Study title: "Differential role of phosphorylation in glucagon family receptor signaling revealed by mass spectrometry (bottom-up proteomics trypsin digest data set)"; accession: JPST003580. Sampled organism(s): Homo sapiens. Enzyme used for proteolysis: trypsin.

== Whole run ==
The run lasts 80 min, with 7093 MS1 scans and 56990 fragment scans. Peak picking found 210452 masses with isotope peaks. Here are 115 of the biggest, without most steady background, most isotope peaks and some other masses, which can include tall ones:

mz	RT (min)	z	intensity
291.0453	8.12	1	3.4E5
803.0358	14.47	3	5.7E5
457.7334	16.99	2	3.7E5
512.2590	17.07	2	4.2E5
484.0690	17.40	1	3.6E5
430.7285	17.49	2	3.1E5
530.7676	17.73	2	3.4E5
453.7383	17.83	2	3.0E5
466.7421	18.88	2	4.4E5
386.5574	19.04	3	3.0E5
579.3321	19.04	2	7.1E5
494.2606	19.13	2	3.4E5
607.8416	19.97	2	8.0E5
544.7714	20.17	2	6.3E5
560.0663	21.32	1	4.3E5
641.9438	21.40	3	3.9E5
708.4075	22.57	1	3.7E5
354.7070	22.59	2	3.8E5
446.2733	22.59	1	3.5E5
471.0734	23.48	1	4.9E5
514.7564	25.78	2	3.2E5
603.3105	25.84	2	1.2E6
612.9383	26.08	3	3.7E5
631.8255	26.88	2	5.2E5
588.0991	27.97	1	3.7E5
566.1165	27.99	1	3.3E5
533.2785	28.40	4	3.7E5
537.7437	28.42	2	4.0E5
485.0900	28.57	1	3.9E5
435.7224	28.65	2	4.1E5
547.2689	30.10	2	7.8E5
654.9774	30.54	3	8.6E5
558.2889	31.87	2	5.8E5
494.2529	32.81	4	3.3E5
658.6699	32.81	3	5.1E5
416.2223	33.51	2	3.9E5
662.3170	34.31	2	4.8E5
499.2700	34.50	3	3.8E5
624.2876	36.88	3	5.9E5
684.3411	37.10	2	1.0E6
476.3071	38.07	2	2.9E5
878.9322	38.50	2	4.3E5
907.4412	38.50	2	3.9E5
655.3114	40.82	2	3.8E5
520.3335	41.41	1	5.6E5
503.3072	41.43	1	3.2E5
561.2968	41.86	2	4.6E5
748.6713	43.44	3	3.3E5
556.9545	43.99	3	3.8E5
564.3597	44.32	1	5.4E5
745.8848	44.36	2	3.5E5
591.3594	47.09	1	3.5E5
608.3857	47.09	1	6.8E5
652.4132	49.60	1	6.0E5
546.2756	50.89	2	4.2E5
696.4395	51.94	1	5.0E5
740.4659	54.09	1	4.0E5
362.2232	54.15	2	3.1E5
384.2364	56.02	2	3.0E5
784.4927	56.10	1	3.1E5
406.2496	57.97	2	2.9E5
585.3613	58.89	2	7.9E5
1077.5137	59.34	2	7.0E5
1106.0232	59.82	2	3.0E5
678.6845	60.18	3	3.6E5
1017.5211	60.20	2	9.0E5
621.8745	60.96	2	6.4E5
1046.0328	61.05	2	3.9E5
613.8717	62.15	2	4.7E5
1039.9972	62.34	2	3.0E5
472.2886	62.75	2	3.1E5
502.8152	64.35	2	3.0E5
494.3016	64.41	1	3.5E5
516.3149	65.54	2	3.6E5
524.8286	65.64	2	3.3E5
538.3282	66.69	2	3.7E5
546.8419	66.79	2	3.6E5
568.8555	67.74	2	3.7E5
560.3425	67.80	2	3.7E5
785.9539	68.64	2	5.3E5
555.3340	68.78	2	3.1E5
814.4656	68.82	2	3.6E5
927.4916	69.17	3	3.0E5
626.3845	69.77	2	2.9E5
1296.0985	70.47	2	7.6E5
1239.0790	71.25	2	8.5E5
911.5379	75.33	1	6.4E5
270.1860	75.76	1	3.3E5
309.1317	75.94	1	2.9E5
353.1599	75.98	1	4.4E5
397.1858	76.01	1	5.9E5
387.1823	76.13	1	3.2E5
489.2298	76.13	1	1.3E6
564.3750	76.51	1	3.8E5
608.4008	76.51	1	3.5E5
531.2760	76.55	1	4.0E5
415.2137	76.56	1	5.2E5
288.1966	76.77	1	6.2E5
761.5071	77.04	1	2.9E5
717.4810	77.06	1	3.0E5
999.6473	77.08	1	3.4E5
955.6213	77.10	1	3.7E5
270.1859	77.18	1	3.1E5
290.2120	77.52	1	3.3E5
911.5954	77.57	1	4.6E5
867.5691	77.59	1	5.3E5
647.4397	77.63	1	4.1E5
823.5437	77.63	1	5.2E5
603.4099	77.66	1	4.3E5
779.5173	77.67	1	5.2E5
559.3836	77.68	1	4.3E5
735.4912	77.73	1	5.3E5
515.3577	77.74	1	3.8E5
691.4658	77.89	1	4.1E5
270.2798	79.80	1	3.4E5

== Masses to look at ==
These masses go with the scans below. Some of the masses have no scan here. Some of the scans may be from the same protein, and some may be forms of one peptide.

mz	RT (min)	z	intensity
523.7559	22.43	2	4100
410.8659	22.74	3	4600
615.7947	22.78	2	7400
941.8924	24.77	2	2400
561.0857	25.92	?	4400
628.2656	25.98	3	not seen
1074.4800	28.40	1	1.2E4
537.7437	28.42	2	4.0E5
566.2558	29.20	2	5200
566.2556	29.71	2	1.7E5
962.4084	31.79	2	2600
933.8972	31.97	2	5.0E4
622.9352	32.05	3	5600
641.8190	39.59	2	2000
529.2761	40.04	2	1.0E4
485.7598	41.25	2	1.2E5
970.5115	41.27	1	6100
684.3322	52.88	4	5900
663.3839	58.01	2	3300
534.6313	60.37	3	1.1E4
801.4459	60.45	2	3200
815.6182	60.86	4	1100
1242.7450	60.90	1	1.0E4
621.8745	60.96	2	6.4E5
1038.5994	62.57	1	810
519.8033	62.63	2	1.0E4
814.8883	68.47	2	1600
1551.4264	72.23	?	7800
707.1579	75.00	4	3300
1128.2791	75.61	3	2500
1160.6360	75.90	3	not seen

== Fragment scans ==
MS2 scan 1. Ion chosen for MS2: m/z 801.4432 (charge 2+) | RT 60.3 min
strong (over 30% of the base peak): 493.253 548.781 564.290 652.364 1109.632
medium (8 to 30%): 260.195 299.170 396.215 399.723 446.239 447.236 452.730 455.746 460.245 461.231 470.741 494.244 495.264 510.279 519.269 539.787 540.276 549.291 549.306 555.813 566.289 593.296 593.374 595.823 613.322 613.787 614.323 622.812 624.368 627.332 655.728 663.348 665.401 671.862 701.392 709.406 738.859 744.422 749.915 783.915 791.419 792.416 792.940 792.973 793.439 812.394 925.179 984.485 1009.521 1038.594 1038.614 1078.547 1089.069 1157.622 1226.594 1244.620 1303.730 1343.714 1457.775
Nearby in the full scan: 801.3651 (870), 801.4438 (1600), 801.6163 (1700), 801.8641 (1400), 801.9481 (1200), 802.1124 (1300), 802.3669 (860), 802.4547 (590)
Interpretation: NAIH(cam)ANLFASFVLK
Conf.: very likely, 90%
From: Glucagon receptor (GCGR, P47871)
Ions assigned: 260.20: y2, 299.17: b3, 396.22: b7++, 446.24: ANLF internal, 461.23: b8-NH3++, 493.25: b4, 540.28: b10-NH3++, 548.78: b10++, 564.29: b5, 593.37: y5, 652.36: y11++, 663.35: b12-NH3++, 671.86: b12++, 744.42: y13++, 791.42: b7, 792.94: p-NH3++, 793.44: p-NH3++ M+1, 1009.52: b9, 1038.59: y9, 1078.55: b10-H2O, 1109.63: y10, 1226.59: b11-NH3, 1303.73: y11

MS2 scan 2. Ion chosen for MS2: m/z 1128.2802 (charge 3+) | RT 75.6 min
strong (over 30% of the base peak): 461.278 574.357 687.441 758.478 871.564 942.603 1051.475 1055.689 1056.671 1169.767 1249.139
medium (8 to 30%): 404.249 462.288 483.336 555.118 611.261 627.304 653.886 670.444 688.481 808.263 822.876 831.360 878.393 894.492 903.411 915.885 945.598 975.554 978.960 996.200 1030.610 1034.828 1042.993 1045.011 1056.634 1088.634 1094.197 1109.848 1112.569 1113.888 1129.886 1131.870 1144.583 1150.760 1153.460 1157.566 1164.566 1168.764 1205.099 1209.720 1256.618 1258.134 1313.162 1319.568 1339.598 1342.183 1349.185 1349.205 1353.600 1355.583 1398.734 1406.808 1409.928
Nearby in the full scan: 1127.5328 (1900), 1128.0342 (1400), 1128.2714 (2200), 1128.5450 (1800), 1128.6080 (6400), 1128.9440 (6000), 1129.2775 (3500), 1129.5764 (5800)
Interpretation: MYSSFQVM(ox)YTVGYSLSLGALLLALAILGGLSK
Conf.: likely, 70%
Could also be: M(ox)YSSFQVMYTVGYSLSLGALLLALAILGGLSK - long shot, 20%
The fragments leave the site open.
From: Glucagon receptor (GCGR, P47871)
Ions assigned, assuming the first: 404.25: y4, 461.28: y5, 574.36: y6, 687.44: y7, 758.48: y8, 871.56: y9, 942.60: y10, 1055.69: y11, 1056.63: y22-NH3++, 1150.76: y12-H2O, 1153.46: b9, 1168.76: y12, 1353.60: b11, 1409.93: y15

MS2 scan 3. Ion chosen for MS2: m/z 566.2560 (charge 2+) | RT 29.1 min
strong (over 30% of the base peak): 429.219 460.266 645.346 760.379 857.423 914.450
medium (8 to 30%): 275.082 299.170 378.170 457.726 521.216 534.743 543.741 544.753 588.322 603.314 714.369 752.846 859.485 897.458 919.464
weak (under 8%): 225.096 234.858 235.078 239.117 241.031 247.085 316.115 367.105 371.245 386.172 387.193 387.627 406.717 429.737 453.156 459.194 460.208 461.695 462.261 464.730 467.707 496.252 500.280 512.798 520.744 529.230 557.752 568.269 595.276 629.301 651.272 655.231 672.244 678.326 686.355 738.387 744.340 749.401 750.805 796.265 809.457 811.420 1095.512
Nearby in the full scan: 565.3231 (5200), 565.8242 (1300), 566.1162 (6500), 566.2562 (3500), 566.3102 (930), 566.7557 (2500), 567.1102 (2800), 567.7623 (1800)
Interpretation: (cam)-C(cam)GPDGQWVR
Conf.: very likely, 90%
From: Glucagon receptor (GCGR, P47871)
Ions assigned: 247.09: a2, 275.08: b2, 429.22: y7++, 457.73: y8++, 460.27: y3, 588.32: y4, 645.35: y5, 672.24: b6, 760.38: y6, 857.42: y7, 914.45: y8

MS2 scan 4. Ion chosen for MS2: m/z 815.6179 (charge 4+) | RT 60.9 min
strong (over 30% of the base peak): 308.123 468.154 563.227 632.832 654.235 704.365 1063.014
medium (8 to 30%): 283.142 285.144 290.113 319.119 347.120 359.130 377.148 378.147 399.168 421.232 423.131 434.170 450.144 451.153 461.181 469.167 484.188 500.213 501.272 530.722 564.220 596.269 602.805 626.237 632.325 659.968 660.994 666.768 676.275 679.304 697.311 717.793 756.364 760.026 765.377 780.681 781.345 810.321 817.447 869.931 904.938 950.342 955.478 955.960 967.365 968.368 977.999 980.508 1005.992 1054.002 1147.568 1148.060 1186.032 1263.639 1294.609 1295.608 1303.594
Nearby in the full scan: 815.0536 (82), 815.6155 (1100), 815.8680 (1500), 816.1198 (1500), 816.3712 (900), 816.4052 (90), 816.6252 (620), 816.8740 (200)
Interpretation: (cam)-YSC(cam)WPDTPANTTANISC(cam)PWYLPWHHK
Conf.: likely, 75%
From: Glucagon receptor (GCGR, P47871), if the peptide is right
Ions assigned: 283.14: PAN internal, 290.11: b2-H2O, 308.12: b2, 399.17: WPD internal, 421.23: y3, 450.14: b3-H2O, 468.15: b3, 500.21: WPDT internal, 596.27: PDTPAN internal, 626.24: a4, 632.33: y9++, 654.24: b4, 704.37: y5, 817.45: y6, 904.94: y14++, 955.48: y15++, 967.37: b7, 968.37: b7 M+1, 980.51: y7, 1005.99: y16++, 1054.00: y17-H2O++, 1063.01: y17++, 1263.64: y9, 1294.61: y22-H2O++, 1303.59: y22++

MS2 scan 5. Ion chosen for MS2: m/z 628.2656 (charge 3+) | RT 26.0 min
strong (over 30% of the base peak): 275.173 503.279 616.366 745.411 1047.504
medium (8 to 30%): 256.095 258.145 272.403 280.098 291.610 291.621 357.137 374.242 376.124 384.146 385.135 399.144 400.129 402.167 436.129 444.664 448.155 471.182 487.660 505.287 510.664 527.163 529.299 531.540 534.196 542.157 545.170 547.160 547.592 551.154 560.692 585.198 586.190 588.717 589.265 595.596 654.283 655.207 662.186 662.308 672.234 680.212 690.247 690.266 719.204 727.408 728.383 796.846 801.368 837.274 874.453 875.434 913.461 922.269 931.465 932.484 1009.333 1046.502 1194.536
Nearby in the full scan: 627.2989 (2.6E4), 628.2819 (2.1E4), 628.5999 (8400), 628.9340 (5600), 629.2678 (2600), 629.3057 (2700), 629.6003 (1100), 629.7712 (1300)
Interpretation: DASQC(cam)QM(ox)DGEEIEVQK
Conf.: near certain, 99%
From: Glucagon receptor (GCGR, P47871)
Ions assigned: 256.10: b3-H2O, 258.15: y2-NH3, 275.17: y2, 374.24: y3, 384.15: b4-H2O, 385.14: b4-NH3, 402.17: b4, 436.13: C(cam)QM(ox) internal, 503.28: y4, 545.17: b5-NH3, 616.37: y5, 672.23: b6-H2O, 690.25: b6, 727.41: y6-H2O, 728.38: y6-NH3, 745.41: y6, 796.85: y13-NH3++, 837.27: b7, 874.45: y7, 913.46: y8-H2O, 931.47: y8, 1009.33: b9, 1046.50: y9

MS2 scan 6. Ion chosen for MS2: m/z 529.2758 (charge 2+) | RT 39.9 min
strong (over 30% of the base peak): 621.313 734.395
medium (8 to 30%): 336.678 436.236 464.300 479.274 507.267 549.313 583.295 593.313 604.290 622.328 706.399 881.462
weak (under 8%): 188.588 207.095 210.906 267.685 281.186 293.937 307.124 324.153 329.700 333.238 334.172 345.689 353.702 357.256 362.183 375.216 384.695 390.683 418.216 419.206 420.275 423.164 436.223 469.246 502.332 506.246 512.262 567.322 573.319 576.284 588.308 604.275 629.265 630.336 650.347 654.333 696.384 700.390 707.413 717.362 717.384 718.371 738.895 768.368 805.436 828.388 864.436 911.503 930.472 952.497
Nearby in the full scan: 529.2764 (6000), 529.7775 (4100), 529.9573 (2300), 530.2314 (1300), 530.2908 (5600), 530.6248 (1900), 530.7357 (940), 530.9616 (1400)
Interpretation: NAIHANLFAS
Conf.: near certain, 99%
From: Glucagon receptor (GCGR, P47871)
Ions assigned: 324.15: y3, 418.22: b4-H2O, 419.21: b4-NH3, 436.24: b4, 479.27: a5, 507.27: b5, 593.31: a6, 604.29: b6-NH3, 621.31: b6, 622.33: y6, 706.40: a7, 717.36: b7-NH3, 734.40: b7, 864.44: b8-NH3, 881.46: b8, 952.50: b9

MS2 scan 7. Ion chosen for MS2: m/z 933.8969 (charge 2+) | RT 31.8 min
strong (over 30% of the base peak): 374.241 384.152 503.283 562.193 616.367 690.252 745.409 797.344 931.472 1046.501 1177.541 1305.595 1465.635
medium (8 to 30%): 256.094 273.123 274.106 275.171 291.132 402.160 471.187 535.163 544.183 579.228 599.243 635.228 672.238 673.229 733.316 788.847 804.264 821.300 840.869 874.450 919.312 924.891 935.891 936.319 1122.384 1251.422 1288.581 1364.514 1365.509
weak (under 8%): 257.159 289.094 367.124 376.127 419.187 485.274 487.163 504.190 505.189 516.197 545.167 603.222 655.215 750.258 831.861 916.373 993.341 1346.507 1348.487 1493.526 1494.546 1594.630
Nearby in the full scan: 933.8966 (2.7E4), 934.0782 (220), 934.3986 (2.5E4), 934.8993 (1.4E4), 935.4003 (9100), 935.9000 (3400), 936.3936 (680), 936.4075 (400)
Relative to scan 5, the neutral mass is about 16.00 Da lighter. Recurring here: scan 5's y2, y3, y4, y5, y6, y7, y8 and y9. Moved by the same mass: scan 5's b9 to 993.34.
Interpretation: DASQC(cam)QMDGEEIEVQK
Conf.: near certain, 99%
From: Glucagon receptor (GCGR, P47871)
Ions assigned: 256.09: b3-H2O, 257.16: y2-H2O, 274.11: b3, 275.17: y2, 289.09: QC(cam) internal, 374.24: y3, 376.13: SQC(cam) internal, 384.15: b4-H2O, 402.16: b4, 485.27: y4-H2O, 503.28: y4, 504.19: SQC(cam)Q internal, 535.16: C(cam)QMD internal, 544.18: b5-H2O, 545.17: b5-NH3, 562.19: b5, 616.37: y5, 672.24: b6-H2O, 673.23: b6-NH3, 690.25: b6, 733.32: y12++, 745.41: y6, 797.34: y13++, 804.26: b7-NH3, 821.30: b7, 831.86: y14-H2O++, 840.87: y14++, 874.45: y7, 924.89: p-H2O++, 931.47: y8, 936.32: b8, 993.34: b9, 1046.50: y9, 1122.38: b10, 1177.54: y10, 1251.42: b11, 1288.58: y11-NH3, 1305.60: y11, 1346.51: b12-H2O, 1364.51: b12, 1365.51: b12 M+1, 1465.64: y12

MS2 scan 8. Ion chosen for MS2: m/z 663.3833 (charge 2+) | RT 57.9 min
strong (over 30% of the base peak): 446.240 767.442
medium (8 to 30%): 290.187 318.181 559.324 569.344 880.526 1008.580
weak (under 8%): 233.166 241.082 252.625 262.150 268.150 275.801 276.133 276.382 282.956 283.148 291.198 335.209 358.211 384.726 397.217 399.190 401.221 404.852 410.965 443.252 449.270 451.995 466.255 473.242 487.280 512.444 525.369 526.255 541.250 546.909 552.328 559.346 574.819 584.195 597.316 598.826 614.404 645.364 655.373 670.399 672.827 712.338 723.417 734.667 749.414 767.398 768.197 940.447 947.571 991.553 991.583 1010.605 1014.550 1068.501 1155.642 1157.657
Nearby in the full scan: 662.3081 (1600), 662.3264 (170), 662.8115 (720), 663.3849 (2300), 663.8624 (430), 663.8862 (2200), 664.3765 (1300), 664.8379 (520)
Interpretation: (cam)-LFQLPTPPLSR
Conf.: very likely, 85%
From: Choline/ethanolaminephosphotransferase 1 (CEPT1, Q9Y6K0)
Ions assigned: 262.15: y2, 276.13: FQ internal, 290.19: a2, 318.18: b2, 358.21: y3-NH3, 446.24: b3, 559.32: b4, 569.34: y5, 767.44: y7, 880.53: y8, 991.55: y9-NH3, 1008.58: y9, 1155.64: y10

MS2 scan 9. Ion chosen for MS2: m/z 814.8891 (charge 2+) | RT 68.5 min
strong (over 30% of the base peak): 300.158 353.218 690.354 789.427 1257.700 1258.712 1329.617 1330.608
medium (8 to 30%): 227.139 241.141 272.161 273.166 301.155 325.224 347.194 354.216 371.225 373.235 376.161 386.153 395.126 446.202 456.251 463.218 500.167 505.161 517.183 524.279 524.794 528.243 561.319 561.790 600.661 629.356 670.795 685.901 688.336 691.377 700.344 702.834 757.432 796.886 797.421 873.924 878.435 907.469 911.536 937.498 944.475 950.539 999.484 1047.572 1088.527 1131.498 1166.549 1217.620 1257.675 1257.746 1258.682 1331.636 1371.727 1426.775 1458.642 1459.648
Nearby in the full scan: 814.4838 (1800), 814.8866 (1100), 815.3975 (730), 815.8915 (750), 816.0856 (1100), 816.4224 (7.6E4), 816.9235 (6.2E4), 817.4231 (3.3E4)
Interpretation: (cam)-IEYDDFVEC(cam)LLR
Conf.: very likely, 85%
From: NADH dehydrogenase [ubiquinone] iron-sulfur protein 5 (NDUFS5, O43920)
Ions assigned: 272.16: a2, 300.16: b2, 463.22: b3, 561.32: y4, 690.35: y5, 789.43: y6, 1166.55: y9, 1329.62: y10, 1458.64: y11, 1459.65: y11 M+1

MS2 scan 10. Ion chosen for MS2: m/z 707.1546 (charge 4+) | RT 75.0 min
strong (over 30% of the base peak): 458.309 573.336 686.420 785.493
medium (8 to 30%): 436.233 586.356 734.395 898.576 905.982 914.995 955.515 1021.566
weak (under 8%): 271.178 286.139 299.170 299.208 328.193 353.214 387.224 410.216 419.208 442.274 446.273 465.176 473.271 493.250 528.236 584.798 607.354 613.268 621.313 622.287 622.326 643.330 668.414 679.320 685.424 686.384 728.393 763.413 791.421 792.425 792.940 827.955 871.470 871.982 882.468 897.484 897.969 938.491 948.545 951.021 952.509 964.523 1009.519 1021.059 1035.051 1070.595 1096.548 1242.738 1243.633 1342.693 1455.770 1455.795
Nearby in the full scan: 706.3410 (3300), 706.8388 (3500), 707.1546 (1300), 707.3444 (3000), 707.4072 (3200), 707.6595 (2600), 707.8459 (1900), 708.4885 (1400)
Interpretation: none found

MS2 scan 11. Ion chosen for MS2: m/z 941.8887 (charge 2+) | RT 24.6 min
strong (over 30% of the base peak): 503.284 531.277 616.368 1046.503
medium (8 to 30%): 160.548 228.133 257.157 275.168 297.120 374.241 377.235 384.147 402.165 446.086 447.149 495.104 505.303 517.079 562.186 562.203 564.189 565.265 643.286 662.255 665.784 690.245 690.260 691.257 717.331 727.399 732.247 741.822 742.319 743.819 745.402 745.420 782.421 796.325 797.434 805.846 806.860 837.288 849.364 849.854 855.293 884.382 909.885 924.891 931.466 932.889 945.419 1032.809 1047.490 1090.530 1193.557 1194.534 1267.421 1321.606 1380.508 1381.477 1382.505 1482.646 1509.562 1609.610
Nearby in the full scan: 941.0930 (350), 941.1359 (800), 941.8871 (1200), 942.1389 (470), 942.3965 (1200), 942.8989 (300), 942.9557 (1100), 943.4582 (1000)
The same neutral mass as scan 5, at another charge. The peaks in common include that scan's b7, y2, y3, y4, y5, y6, y8 and y9.
Interpretation: DASQC(cam)QM(ox)DGEEIEVQK
Conf.: near certain, 99%
From: Glucagon receptor (GCGR, P47871)
Ions assigned: 228.13: VQ internal, 275.17: y2, 374.24: y3, 384.15: b4-H2O, 402.17: b4, 503.28: y4, 562.19: b5, 564.19: QC(cam)QM(ox) internal, 616.37: y5, 662.26: a6, 690.25: b6, 727.40: y6-H2O, 745.40: y6, 796.33: y13-H2O++, 837.29: b7, 884.38: y15++, 931.47: y8, 932.89: p-H2O++, 1046.50: y9, 1193.56: y10, 1267.42: b11, 1321.61: y11, 1380.51: b12, 1509.56: b13

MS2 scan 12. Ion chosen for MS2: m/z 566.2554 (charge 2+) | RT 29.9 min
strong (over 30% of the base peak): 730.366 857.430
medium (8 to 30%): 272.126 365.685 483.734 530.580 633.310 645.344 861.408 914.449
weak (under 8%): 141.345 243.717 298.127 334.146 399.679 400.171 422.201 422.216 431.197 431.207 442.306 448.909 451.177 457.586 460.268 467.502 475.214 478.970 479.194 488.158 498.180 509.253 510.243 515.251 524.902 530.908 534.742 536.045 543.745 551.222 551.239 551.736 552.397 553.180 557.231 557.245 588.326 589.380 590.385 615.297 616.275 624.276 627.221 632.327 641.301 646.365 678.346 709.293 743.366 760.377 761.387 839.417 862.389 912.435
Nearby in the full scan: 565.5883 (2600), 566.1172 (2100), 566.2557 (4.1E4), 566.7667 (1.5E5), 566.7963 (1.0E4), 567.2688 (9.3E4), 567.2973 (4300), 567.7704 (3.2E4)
Interpretation: (cam)-C(cam)GPDGQWVR
Conf.: toss-up, 40%
From: Glucagon receptor (GCGR, P47871), if the peptide is right
Ions assigned: 460.27: y3, 557.25: p-H2O++, 588.33: y4, 645.34: y5, 760.38: y6, 839.42: y7-H2O, 857.43: y7, 914.45: y8

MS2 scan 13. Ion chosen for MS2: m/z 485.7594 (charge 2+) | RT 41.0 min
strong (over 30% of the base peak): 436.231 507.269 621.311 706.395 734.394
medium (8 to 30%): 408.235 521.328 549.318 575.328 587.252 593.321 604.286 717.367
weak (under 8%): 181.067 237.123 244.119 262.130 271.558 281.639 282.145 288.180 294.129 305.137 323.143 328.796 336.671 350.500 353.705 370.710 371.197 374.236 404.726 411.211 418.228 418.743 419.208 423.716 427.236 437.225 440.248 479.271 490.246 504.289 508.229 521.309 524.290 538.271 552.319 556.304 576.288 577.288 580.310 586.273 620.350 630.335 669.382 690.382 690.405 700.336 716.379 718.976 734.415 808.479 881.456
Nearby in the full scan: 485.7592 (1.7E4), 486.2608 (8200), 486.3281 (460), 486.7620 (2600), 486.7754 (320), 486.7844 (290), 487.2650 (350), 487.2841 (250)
Against scan 6, the neutral mass is about 87.03 Da lighter. Shared peaks include that scan's b4, b5, b6, b7 and b8. Shifted by that mass: scan 6's y3 to 237.12 (y2 here).
Interpretation: NAIHANLFA
Conf.: near certain, 99%
From: Glucagon receptor (GCGR, P47871)
Ions assigned: 237.12: y2, 282.15: b3-NH3, 323.14: HAN internal, 336.67: y6++, 408.24: a4, 419.21: b4-NH3, 436.23: b4, 479.27: a5, 490.25: b5-NH3, 507.27: b5, 604.29: b6-NH3, 621.31: b6, 706.40: a7, 716.38: b7-H2O, 717.37: b7-NH3, 734.39: b7, 881.46: b8

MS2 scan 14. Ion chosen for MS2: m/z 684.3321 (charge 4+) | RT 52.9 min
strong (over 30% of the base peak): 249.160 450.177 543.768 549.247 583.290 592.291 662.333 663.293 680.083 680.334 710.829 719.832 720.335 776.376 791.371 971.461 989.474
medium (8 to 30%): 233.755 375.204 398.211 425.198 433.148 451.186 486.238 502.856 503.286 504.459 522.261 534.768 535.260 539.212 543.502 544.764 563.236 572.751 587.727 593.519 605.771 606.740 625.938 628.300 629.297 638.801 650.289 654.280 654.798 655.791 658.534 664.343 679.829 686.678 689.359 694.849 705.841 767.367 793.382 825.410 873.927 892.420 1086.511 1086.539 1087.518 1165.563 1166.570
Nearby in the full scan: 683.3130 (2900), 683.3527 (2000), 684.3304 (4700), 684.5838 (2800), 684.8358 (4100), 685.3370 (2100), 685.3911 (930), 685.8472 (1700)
Interpretation: LYGDQC(cam)HHNLSLLPPPTELVC(cam)N(deam)R
Conf.: near certain, 99%
From: Glucagon receptor (GCGR, P47871)
Ions assigned: 249.16: a2, 433.15: y3-NH3, 450.18: y3, 486.24: y8-H2O++, 522.26: PPPTE internal, 534.77: y9-H2O++, 535.26: y9-NH3++, 543.77: y9++, 549.25: y4, 563.24: b9++, 583.29: y10-H2O++, 592.29: y10++, 654.28: b11-H2O++, 662.33: y5, 663.29: b11++, 679.83: p-H2O++++, 680.08: p-NH3++++, 680.33: p-NH3++++ M+1, 710.83: b12-H2O++, 719.83: b12++, 720.34: b12++ M+1, 767.37: b13-H2O++, 776.38: b13++, 791.37: y6, 892.42: y7, 971.46: y8-H2O, 989.47: y8, 1165.56: y10-H2O, 1166.57: y10-NH3

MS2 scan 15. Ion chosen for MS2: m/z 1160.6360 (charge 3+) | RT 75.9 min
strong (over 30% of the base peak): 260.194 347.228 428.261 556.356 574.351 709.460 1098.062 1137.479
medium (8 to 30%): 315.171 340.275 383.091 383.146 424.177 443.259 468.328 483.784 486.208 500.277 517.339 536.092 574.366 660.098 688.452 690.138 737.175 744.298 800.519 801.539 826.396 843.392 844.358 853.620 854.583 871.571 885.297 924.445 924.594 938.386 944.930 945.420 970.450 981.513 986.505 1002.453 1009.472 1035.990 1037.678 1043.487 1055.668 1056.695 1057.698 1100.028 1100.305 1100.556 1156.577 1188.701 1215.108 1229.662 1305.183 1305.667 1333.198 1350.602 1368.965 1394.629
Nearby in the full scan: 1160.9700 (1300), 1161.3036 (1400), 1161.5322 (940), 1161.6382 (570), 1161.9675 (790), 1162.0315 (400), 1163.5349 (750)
Interpretation: MYSSFQVMYTVGYSLSLGALLLALAILGGLSKL
Conf.: very likely, 90%
From: Glucagon receptor (GCGR, P47871)
Ions assigned: 260.19: y2, 347.23: y3, 517.34: y5, 556.36: y6-H2O, 574.35: y6, 744.30: b6, 800.52: y8, 871.57: y9, 1037.68: y11-H2O, 1055.67: y11, 1137.48: b9, 1394.63: b12

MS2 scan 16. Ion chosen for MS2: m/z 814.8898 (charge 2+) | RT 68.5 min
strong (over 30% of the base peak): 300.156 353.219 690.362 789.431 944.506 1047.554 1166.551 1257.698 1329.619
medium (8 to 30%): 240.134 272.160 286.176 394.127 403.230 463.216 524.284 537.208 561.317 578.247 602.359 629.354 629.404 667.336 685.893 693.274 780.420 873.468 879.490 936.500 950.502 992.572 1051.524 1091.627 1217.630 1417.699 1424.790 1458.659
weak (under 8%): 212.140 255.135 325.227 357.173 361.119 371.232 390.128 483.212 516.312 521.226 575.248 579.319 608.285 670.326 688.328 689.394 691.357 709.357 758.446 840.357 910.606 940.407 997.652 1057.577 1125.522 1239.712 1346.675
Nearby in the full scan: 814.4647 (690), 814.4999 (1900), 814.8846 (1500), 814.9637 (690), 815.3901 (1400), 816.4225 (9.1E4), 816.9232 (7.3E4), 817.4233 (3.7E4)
The same precursor as scan 9 and at about the same time. The peaks in common include that scan's b2, b3, y4, y5, y6, y9, y10 and y11.
Interpretation: (cam)-IEYDDFVEC(cam)LLR
Conf.: very likely, 85%
From: NADH dehydrogenase [ubiquinone] iron-sulfur protein 5 (NDUFS5, O43920)
Ions assigned: 272.16: a2, 300.16: b2, 394.13: YDD internal, 463.22: b3, 561.32: y4, 578.25: b4, 690.36: y5, 693.27: b5, 789.43: y6, 936.50: y7, 1051.52: y8, 1166.55: y9, 1329.62: y10, 1458.66: y11

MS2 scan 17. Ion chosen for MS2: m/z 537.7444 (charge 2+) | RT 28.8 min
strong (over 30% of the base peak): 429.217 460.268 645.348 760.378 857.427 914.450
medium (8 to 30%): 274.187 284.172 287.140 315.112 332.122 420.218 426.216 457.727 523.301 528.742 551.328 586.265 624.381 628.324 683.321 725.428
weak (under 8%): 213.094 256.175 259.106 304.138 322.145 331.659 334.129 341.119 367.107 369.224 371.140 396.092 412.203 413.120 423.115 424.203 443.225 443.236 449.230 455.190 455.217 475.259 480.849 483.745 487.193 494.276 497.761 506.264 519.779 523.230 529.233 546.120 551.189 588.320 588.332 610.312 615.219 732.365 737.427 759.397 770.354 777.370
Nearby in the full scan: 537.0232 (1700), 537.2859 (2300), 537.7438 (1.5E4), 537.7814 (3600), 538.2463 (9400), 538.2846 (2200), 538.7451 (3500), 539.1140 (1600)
Compared with scan 3, the neutral mass is about 57.02 Da lighter. Shared peaks include scan 3's y3, y4, y5, y6, y7, y7++, y8 and y8++. Moved by the same mass: that scan's b6 to 615.22.
Interpretation: C(cam)GPDGQWVR
Conf.: near certain, 99%
From: Glucagon receptor (GCGR, P47871)
Ions assigned: 256.18: y2-H2O, 274.19: y2, 315.11: b3, 429.22: y7++, 443.24: y3-NH3, 457.73: y8++, 460.27: y3, 487.19: DGQW internal, 528.74: p-H2O++, 529.23: p-NH3++, 588.32: y4, 615.22: b6, 628.32: y5-NH3, 645.35: y5, 760.38: y6, 857.43: y7, 914.45: y8

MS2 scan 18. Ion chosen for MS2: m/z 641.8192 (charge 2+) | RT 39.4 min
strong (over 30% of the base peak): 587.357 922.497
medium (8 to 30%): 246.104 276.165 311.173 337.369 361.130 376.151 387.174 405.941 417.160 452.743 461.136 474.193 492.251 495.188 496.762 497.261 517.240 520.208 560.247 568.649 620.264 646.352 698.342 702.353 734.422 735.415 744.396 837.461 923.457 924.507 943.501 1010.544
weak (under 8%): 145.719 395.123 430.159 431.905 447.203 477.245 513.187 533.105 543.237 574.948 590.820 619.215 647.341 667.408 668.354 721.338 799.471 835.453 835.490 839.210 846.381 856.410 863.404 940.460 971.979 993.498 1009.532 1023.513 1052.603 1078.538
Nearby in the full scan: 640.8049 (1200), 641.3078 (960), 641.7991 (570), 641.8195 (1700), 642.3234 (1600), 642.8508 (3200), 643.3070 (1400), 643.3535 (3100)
Interpretation: DASSSTFPTLTR
Conf.: near certain, 99%
From: Fanconi anemia group D2 protein (FANCD2, Q9BXW9)
Ions assigned: 246.10: a3, 276.17: y2, 361.13: b4, 430.16: b5-H2O, 452.74: y8-H2O++, 496.76: y9-NH3++, 497.26: y9-NH3++ M+1, 587.36: y5, 734.42: y6, 835.45: y7, 922.50: y8, 1009.53: y9, 1078.54: y10-H2O

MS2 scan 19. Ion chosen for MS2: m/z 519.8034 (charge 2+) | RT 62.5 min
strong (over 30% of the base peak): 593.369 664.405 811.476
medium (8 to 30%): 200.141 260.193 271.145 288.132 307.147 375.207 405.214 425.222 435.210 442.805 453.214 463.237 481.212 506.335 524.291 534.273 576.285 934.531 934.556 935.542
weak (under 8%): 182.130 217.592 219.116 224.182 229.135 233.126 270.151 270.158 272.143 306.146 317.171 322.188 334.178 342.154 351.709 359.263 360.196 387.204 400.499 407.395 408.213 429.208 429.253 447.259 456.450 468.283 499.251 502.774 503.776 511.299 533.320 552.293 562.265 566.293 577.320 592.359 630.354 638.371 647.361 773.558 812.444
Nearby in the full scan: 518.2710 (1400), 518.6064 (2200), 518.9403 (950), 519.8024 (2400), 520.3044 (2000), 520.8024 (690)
Interpretation: NLFASFVLK
Conf.: near certain, 99%
From: Glucagon receptor (GCGR, P47871)
Ions assigned: 200.14: a2, 260.19: y2, 306.15: FAS internal, 334.18: SFV internal, 359.26: y3, 375.21: b3, 405.21: ASFV internal, 429.21: b4-NH3, 447.26: SFVL internal, 453.21: FASF internal, 506.34: y4, 511.30: p-NH3++, 593.37: y5, 664.41: y6, 811.48: y7

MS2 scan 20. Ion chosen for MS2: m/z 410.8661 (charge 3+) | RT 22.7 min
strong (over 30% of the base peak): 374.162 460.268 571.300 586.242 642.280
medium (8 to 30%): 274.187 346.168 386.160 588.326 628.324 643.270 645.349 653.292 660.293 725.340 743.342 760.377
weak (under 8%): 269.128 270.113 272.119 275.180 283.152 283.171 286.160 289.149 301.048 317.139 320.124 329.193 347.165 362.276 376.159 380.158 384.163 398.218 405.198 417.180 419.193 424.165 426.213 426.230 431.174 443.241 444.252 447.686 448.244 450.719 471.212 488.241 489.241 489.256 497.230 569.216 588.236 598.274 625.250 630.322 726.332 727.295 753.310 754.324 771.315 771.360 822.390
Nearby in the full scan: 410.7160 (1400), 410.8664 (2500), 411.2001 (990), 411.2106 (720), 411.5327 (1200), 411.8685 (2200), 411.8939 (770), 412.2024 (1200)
Against scan 3, the neutral mass is about 99.08 Da heavier. Recurring here: that scan's y3, y4, y5 and y6. Shifted by that mass: scan 3's b2 to 374.16 (b3 here), b6 to 771.32 (b7 here).
Interpretation: RC(cam)GPDGQWVR
Conf.: near certain, 99%
From: Glucagon receptor (GCGR, P47871)
Ions assigned: 274.19: y2, 289.15: a2, 317.14: b2, 346.17: a3, 374.16: b3, 386.16: b7++, 443.24: y3-NH3, 460.27: y3, 471.21: b4, 569.22: b5-NH3, 571.30: y4-NH3, 586.24: b5, 588.33: y4, 625.25: b6-H2O, 628.32: y5-NH3, 643.27: b6, 645.35: y5, 743.34: y6-NH3, 753.31: b7-H2O, 760.38: y6, 771.32: b7

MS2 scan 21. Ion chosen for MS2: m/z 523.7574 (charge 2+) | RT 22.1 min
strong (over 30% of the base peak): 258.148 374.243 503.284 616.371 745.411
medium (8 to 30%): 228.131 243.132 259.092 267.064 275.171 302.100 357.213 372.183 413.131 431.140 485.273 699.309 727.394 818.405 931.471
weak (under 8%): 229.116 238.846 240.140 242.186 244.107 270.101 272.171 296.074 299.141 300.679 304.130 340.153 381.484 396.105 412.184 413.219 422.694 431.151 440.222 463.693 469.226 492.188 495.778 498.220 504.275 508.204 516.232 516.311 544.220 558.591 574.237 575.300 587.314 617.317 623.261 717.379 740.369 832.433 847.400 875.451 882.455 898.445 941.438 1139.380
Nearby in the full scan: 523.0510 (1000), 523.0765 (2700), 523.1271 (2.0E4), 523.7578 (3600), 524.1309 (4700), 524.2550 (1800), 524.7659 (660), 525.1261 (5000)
Compared with scan 7, this peptide measures about 820.28 Da lighter. The peaks in common include scan 7's y2, y3, y4, y5, y6 and y8. Moved by the same mass: that scan's b10 to 302.10 (b3 here), b11 to 431.14 (b4 here).
Interpretation: DGEEIEVQK
Conf.: near certain, 99%
From: Glucagon receptor (GCGR, P47871)
Ions assigned: 243.13: EI internal, 258.15: y2-NH3, 259.09: EE internal, 275.17: y2, 302.10: b3, 357.21: y3-NH3, 374.24: y3, 413.13: b4-H2O, 431.14: b4, 485.27: y4-H2O, 503.28: y4, 516.23: a5, 544.22: b5, 616.37: y5, 727.39: y6-H2O, 745.41: y6, 931.47: y8

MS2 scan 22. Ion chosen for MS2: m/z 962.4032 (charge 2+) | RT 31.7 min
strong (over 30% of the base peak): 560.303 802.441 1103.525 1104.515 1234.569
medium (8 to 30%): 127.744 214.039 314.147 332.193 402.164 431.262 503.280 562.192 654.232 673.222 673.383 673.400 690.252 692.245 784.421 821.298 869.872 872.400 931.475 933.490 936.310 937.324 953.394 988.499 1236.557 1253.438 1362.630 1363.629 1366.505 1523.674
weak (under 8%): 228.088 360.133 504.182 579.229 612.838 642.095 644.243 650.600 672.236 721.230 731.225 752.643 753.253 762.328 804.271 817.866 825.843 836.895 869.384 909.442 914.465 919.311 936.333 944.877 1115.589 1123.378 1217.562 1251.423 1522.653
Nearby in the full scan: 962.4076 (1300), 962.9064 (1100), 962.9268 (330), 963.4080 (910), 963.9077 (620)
Interpretation: unknown

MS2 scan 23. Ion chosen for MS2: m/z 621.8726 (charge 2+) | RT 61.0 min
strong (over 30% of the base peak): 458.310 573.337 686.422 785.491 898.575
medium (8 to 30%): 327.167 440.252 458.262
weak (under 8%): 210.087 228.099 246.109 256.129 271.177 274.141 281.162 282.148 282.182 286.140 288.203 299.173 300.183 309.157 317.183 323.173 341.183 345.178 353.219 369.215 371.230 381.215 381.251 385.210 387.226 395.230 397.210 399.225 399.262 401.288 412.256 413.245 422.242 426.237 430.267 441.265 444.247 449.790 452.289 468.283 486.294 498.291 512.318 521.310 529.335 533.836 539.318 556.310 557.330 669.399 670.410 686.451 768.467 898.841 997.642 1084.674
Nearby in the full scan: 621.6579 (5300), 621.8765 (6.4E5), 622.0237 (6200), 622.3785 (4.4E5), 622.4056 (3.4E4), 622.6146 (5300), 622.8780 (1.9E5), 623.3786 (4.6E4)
Interpretation: ASSVLVIDGLLR
Conf.: near certain, 99%
From: Glucagon receptor (GCGR, P47871)
Ions assigned: 228.10: b3-H2O, 246.11: b3, 256.13: SSV-H2O internal, 271.18: y2-NH3, 274.14: SSV internal, 286.14: IDG internal, 288.20: y2, 317.18: a4, 327.17: b4-H2O, 345.18: b4, 385.21: VIDG internal, 387.23: SSVL internal, 399.23: IDGL internal, 399.26: SVLV internal, 401.29: y3, 430.27: a5, 440.25: b5-H2O, 449.79: y8++, 458.26: b5, 458.31: y4, 529.34: a6, 533.84: y10-H2O++, 539.32: b6-H2O, 556.31: y5-NH3, 557.33: b6, 573.34: y5, 669.40: y6-NH3, 670.41: b7, 686.42: y6, 768.47: y7-NH3, 785.49: y7, 898.58: y8, 997.64: y9, 1084.67: y10

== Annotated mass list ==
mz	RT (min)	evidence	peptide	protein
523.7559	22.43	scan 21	DGEEIEVQK	GCGR
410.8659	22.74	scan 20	RC(cam)GPDGQWVR	GCGR
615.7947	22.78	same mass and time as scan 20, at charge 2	RC(cam)GPDGQWVR	GCGR
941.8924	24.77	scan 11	DASQC(cam)QM(ox)DGEEIEVQK	GCGR
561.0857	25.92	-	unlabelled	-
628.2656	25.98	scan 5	DASQC(cam)QM(ox)DGEEIEVQK	GCGR
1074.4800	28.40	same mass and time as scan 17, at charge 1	C(cam)GPDGQWVR	GCGR
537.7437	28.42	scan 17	C(cam)GPDGQWVR	GCGR
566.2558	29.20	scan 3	(cam)-C(cam)GPDGQWVR	GCGR
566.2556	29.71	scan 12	(cam)-C(cam)GPDGQWVR (only a guess)	GCGR, if the peptide is right
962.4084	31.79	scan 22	unlabelled	-
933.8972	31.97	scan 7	DASQC(cam)QMDGEEIEVQK	GCGR
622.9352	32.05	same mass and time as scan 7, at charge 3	DASQC(cam)QMDGEEIEVQK	GCGR
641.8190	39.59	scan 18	DASSSTFPTLTR	FANCD2
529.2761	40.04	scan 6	NAIHANLFAS	GCGR
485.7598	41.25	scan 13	NAIHANLFA	GCGR
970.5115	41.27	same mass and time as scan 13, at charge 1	NAIHANLFA	GCGR
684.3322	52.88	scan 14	LYGDQC(cam)HHNLSLLPPPTELVC(cam)N(deam)R	GCGR
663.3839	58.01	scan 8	(cam)-LFQLPTPPLSR	CEPT1
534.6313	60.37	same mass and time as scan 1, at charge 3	NAIH(cam)ANLFASFVLK	GCGR
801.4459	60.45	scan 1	NAIH(cam)ANLFASFVLK	GCGR
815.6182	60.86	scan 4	(cam)-YSC(cam)WPDTPANTTANISC(cam)PWYLPWHHK (uncertain)	GCGR, if the peptide is right
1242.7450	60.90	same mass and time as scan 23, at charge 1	ASSVLVIDGLLR	GCGR
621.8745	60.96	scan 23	ASSVLVIDGLLR	GCGR
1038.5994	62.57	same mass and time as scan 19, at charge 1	NLFASFVLK	GCGR
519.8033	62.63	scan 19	NLFASFVLK	GCGR
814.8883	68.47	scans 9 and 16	(cam)-IEYDDFVEC(cam)LLR	NDUFS5
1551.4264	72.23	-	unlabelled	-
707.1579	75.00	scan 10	unlabelled	-
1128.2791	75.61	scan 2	MYSSFQVM(ox)YTVGYSLSLGALLLALAILGGLSK (site uncertain)	GCGR
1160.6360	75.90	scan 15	MYSSFQVMYTVGYSLSLGALLLALAILGGLSKL	GCGR

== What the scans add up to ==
- Scans 1, 2, 3, 5, 6, 7, 11, 13, 14, 15, 17, 19, 20, 21 and 23: 12 peptides of Glucagon receptor (GCGR, P47871). These scans cover residues 38-60, 99-108, 117-132, 137-169 and 174-199 of its 477 residues. Scans 4 and 12 may belong here too.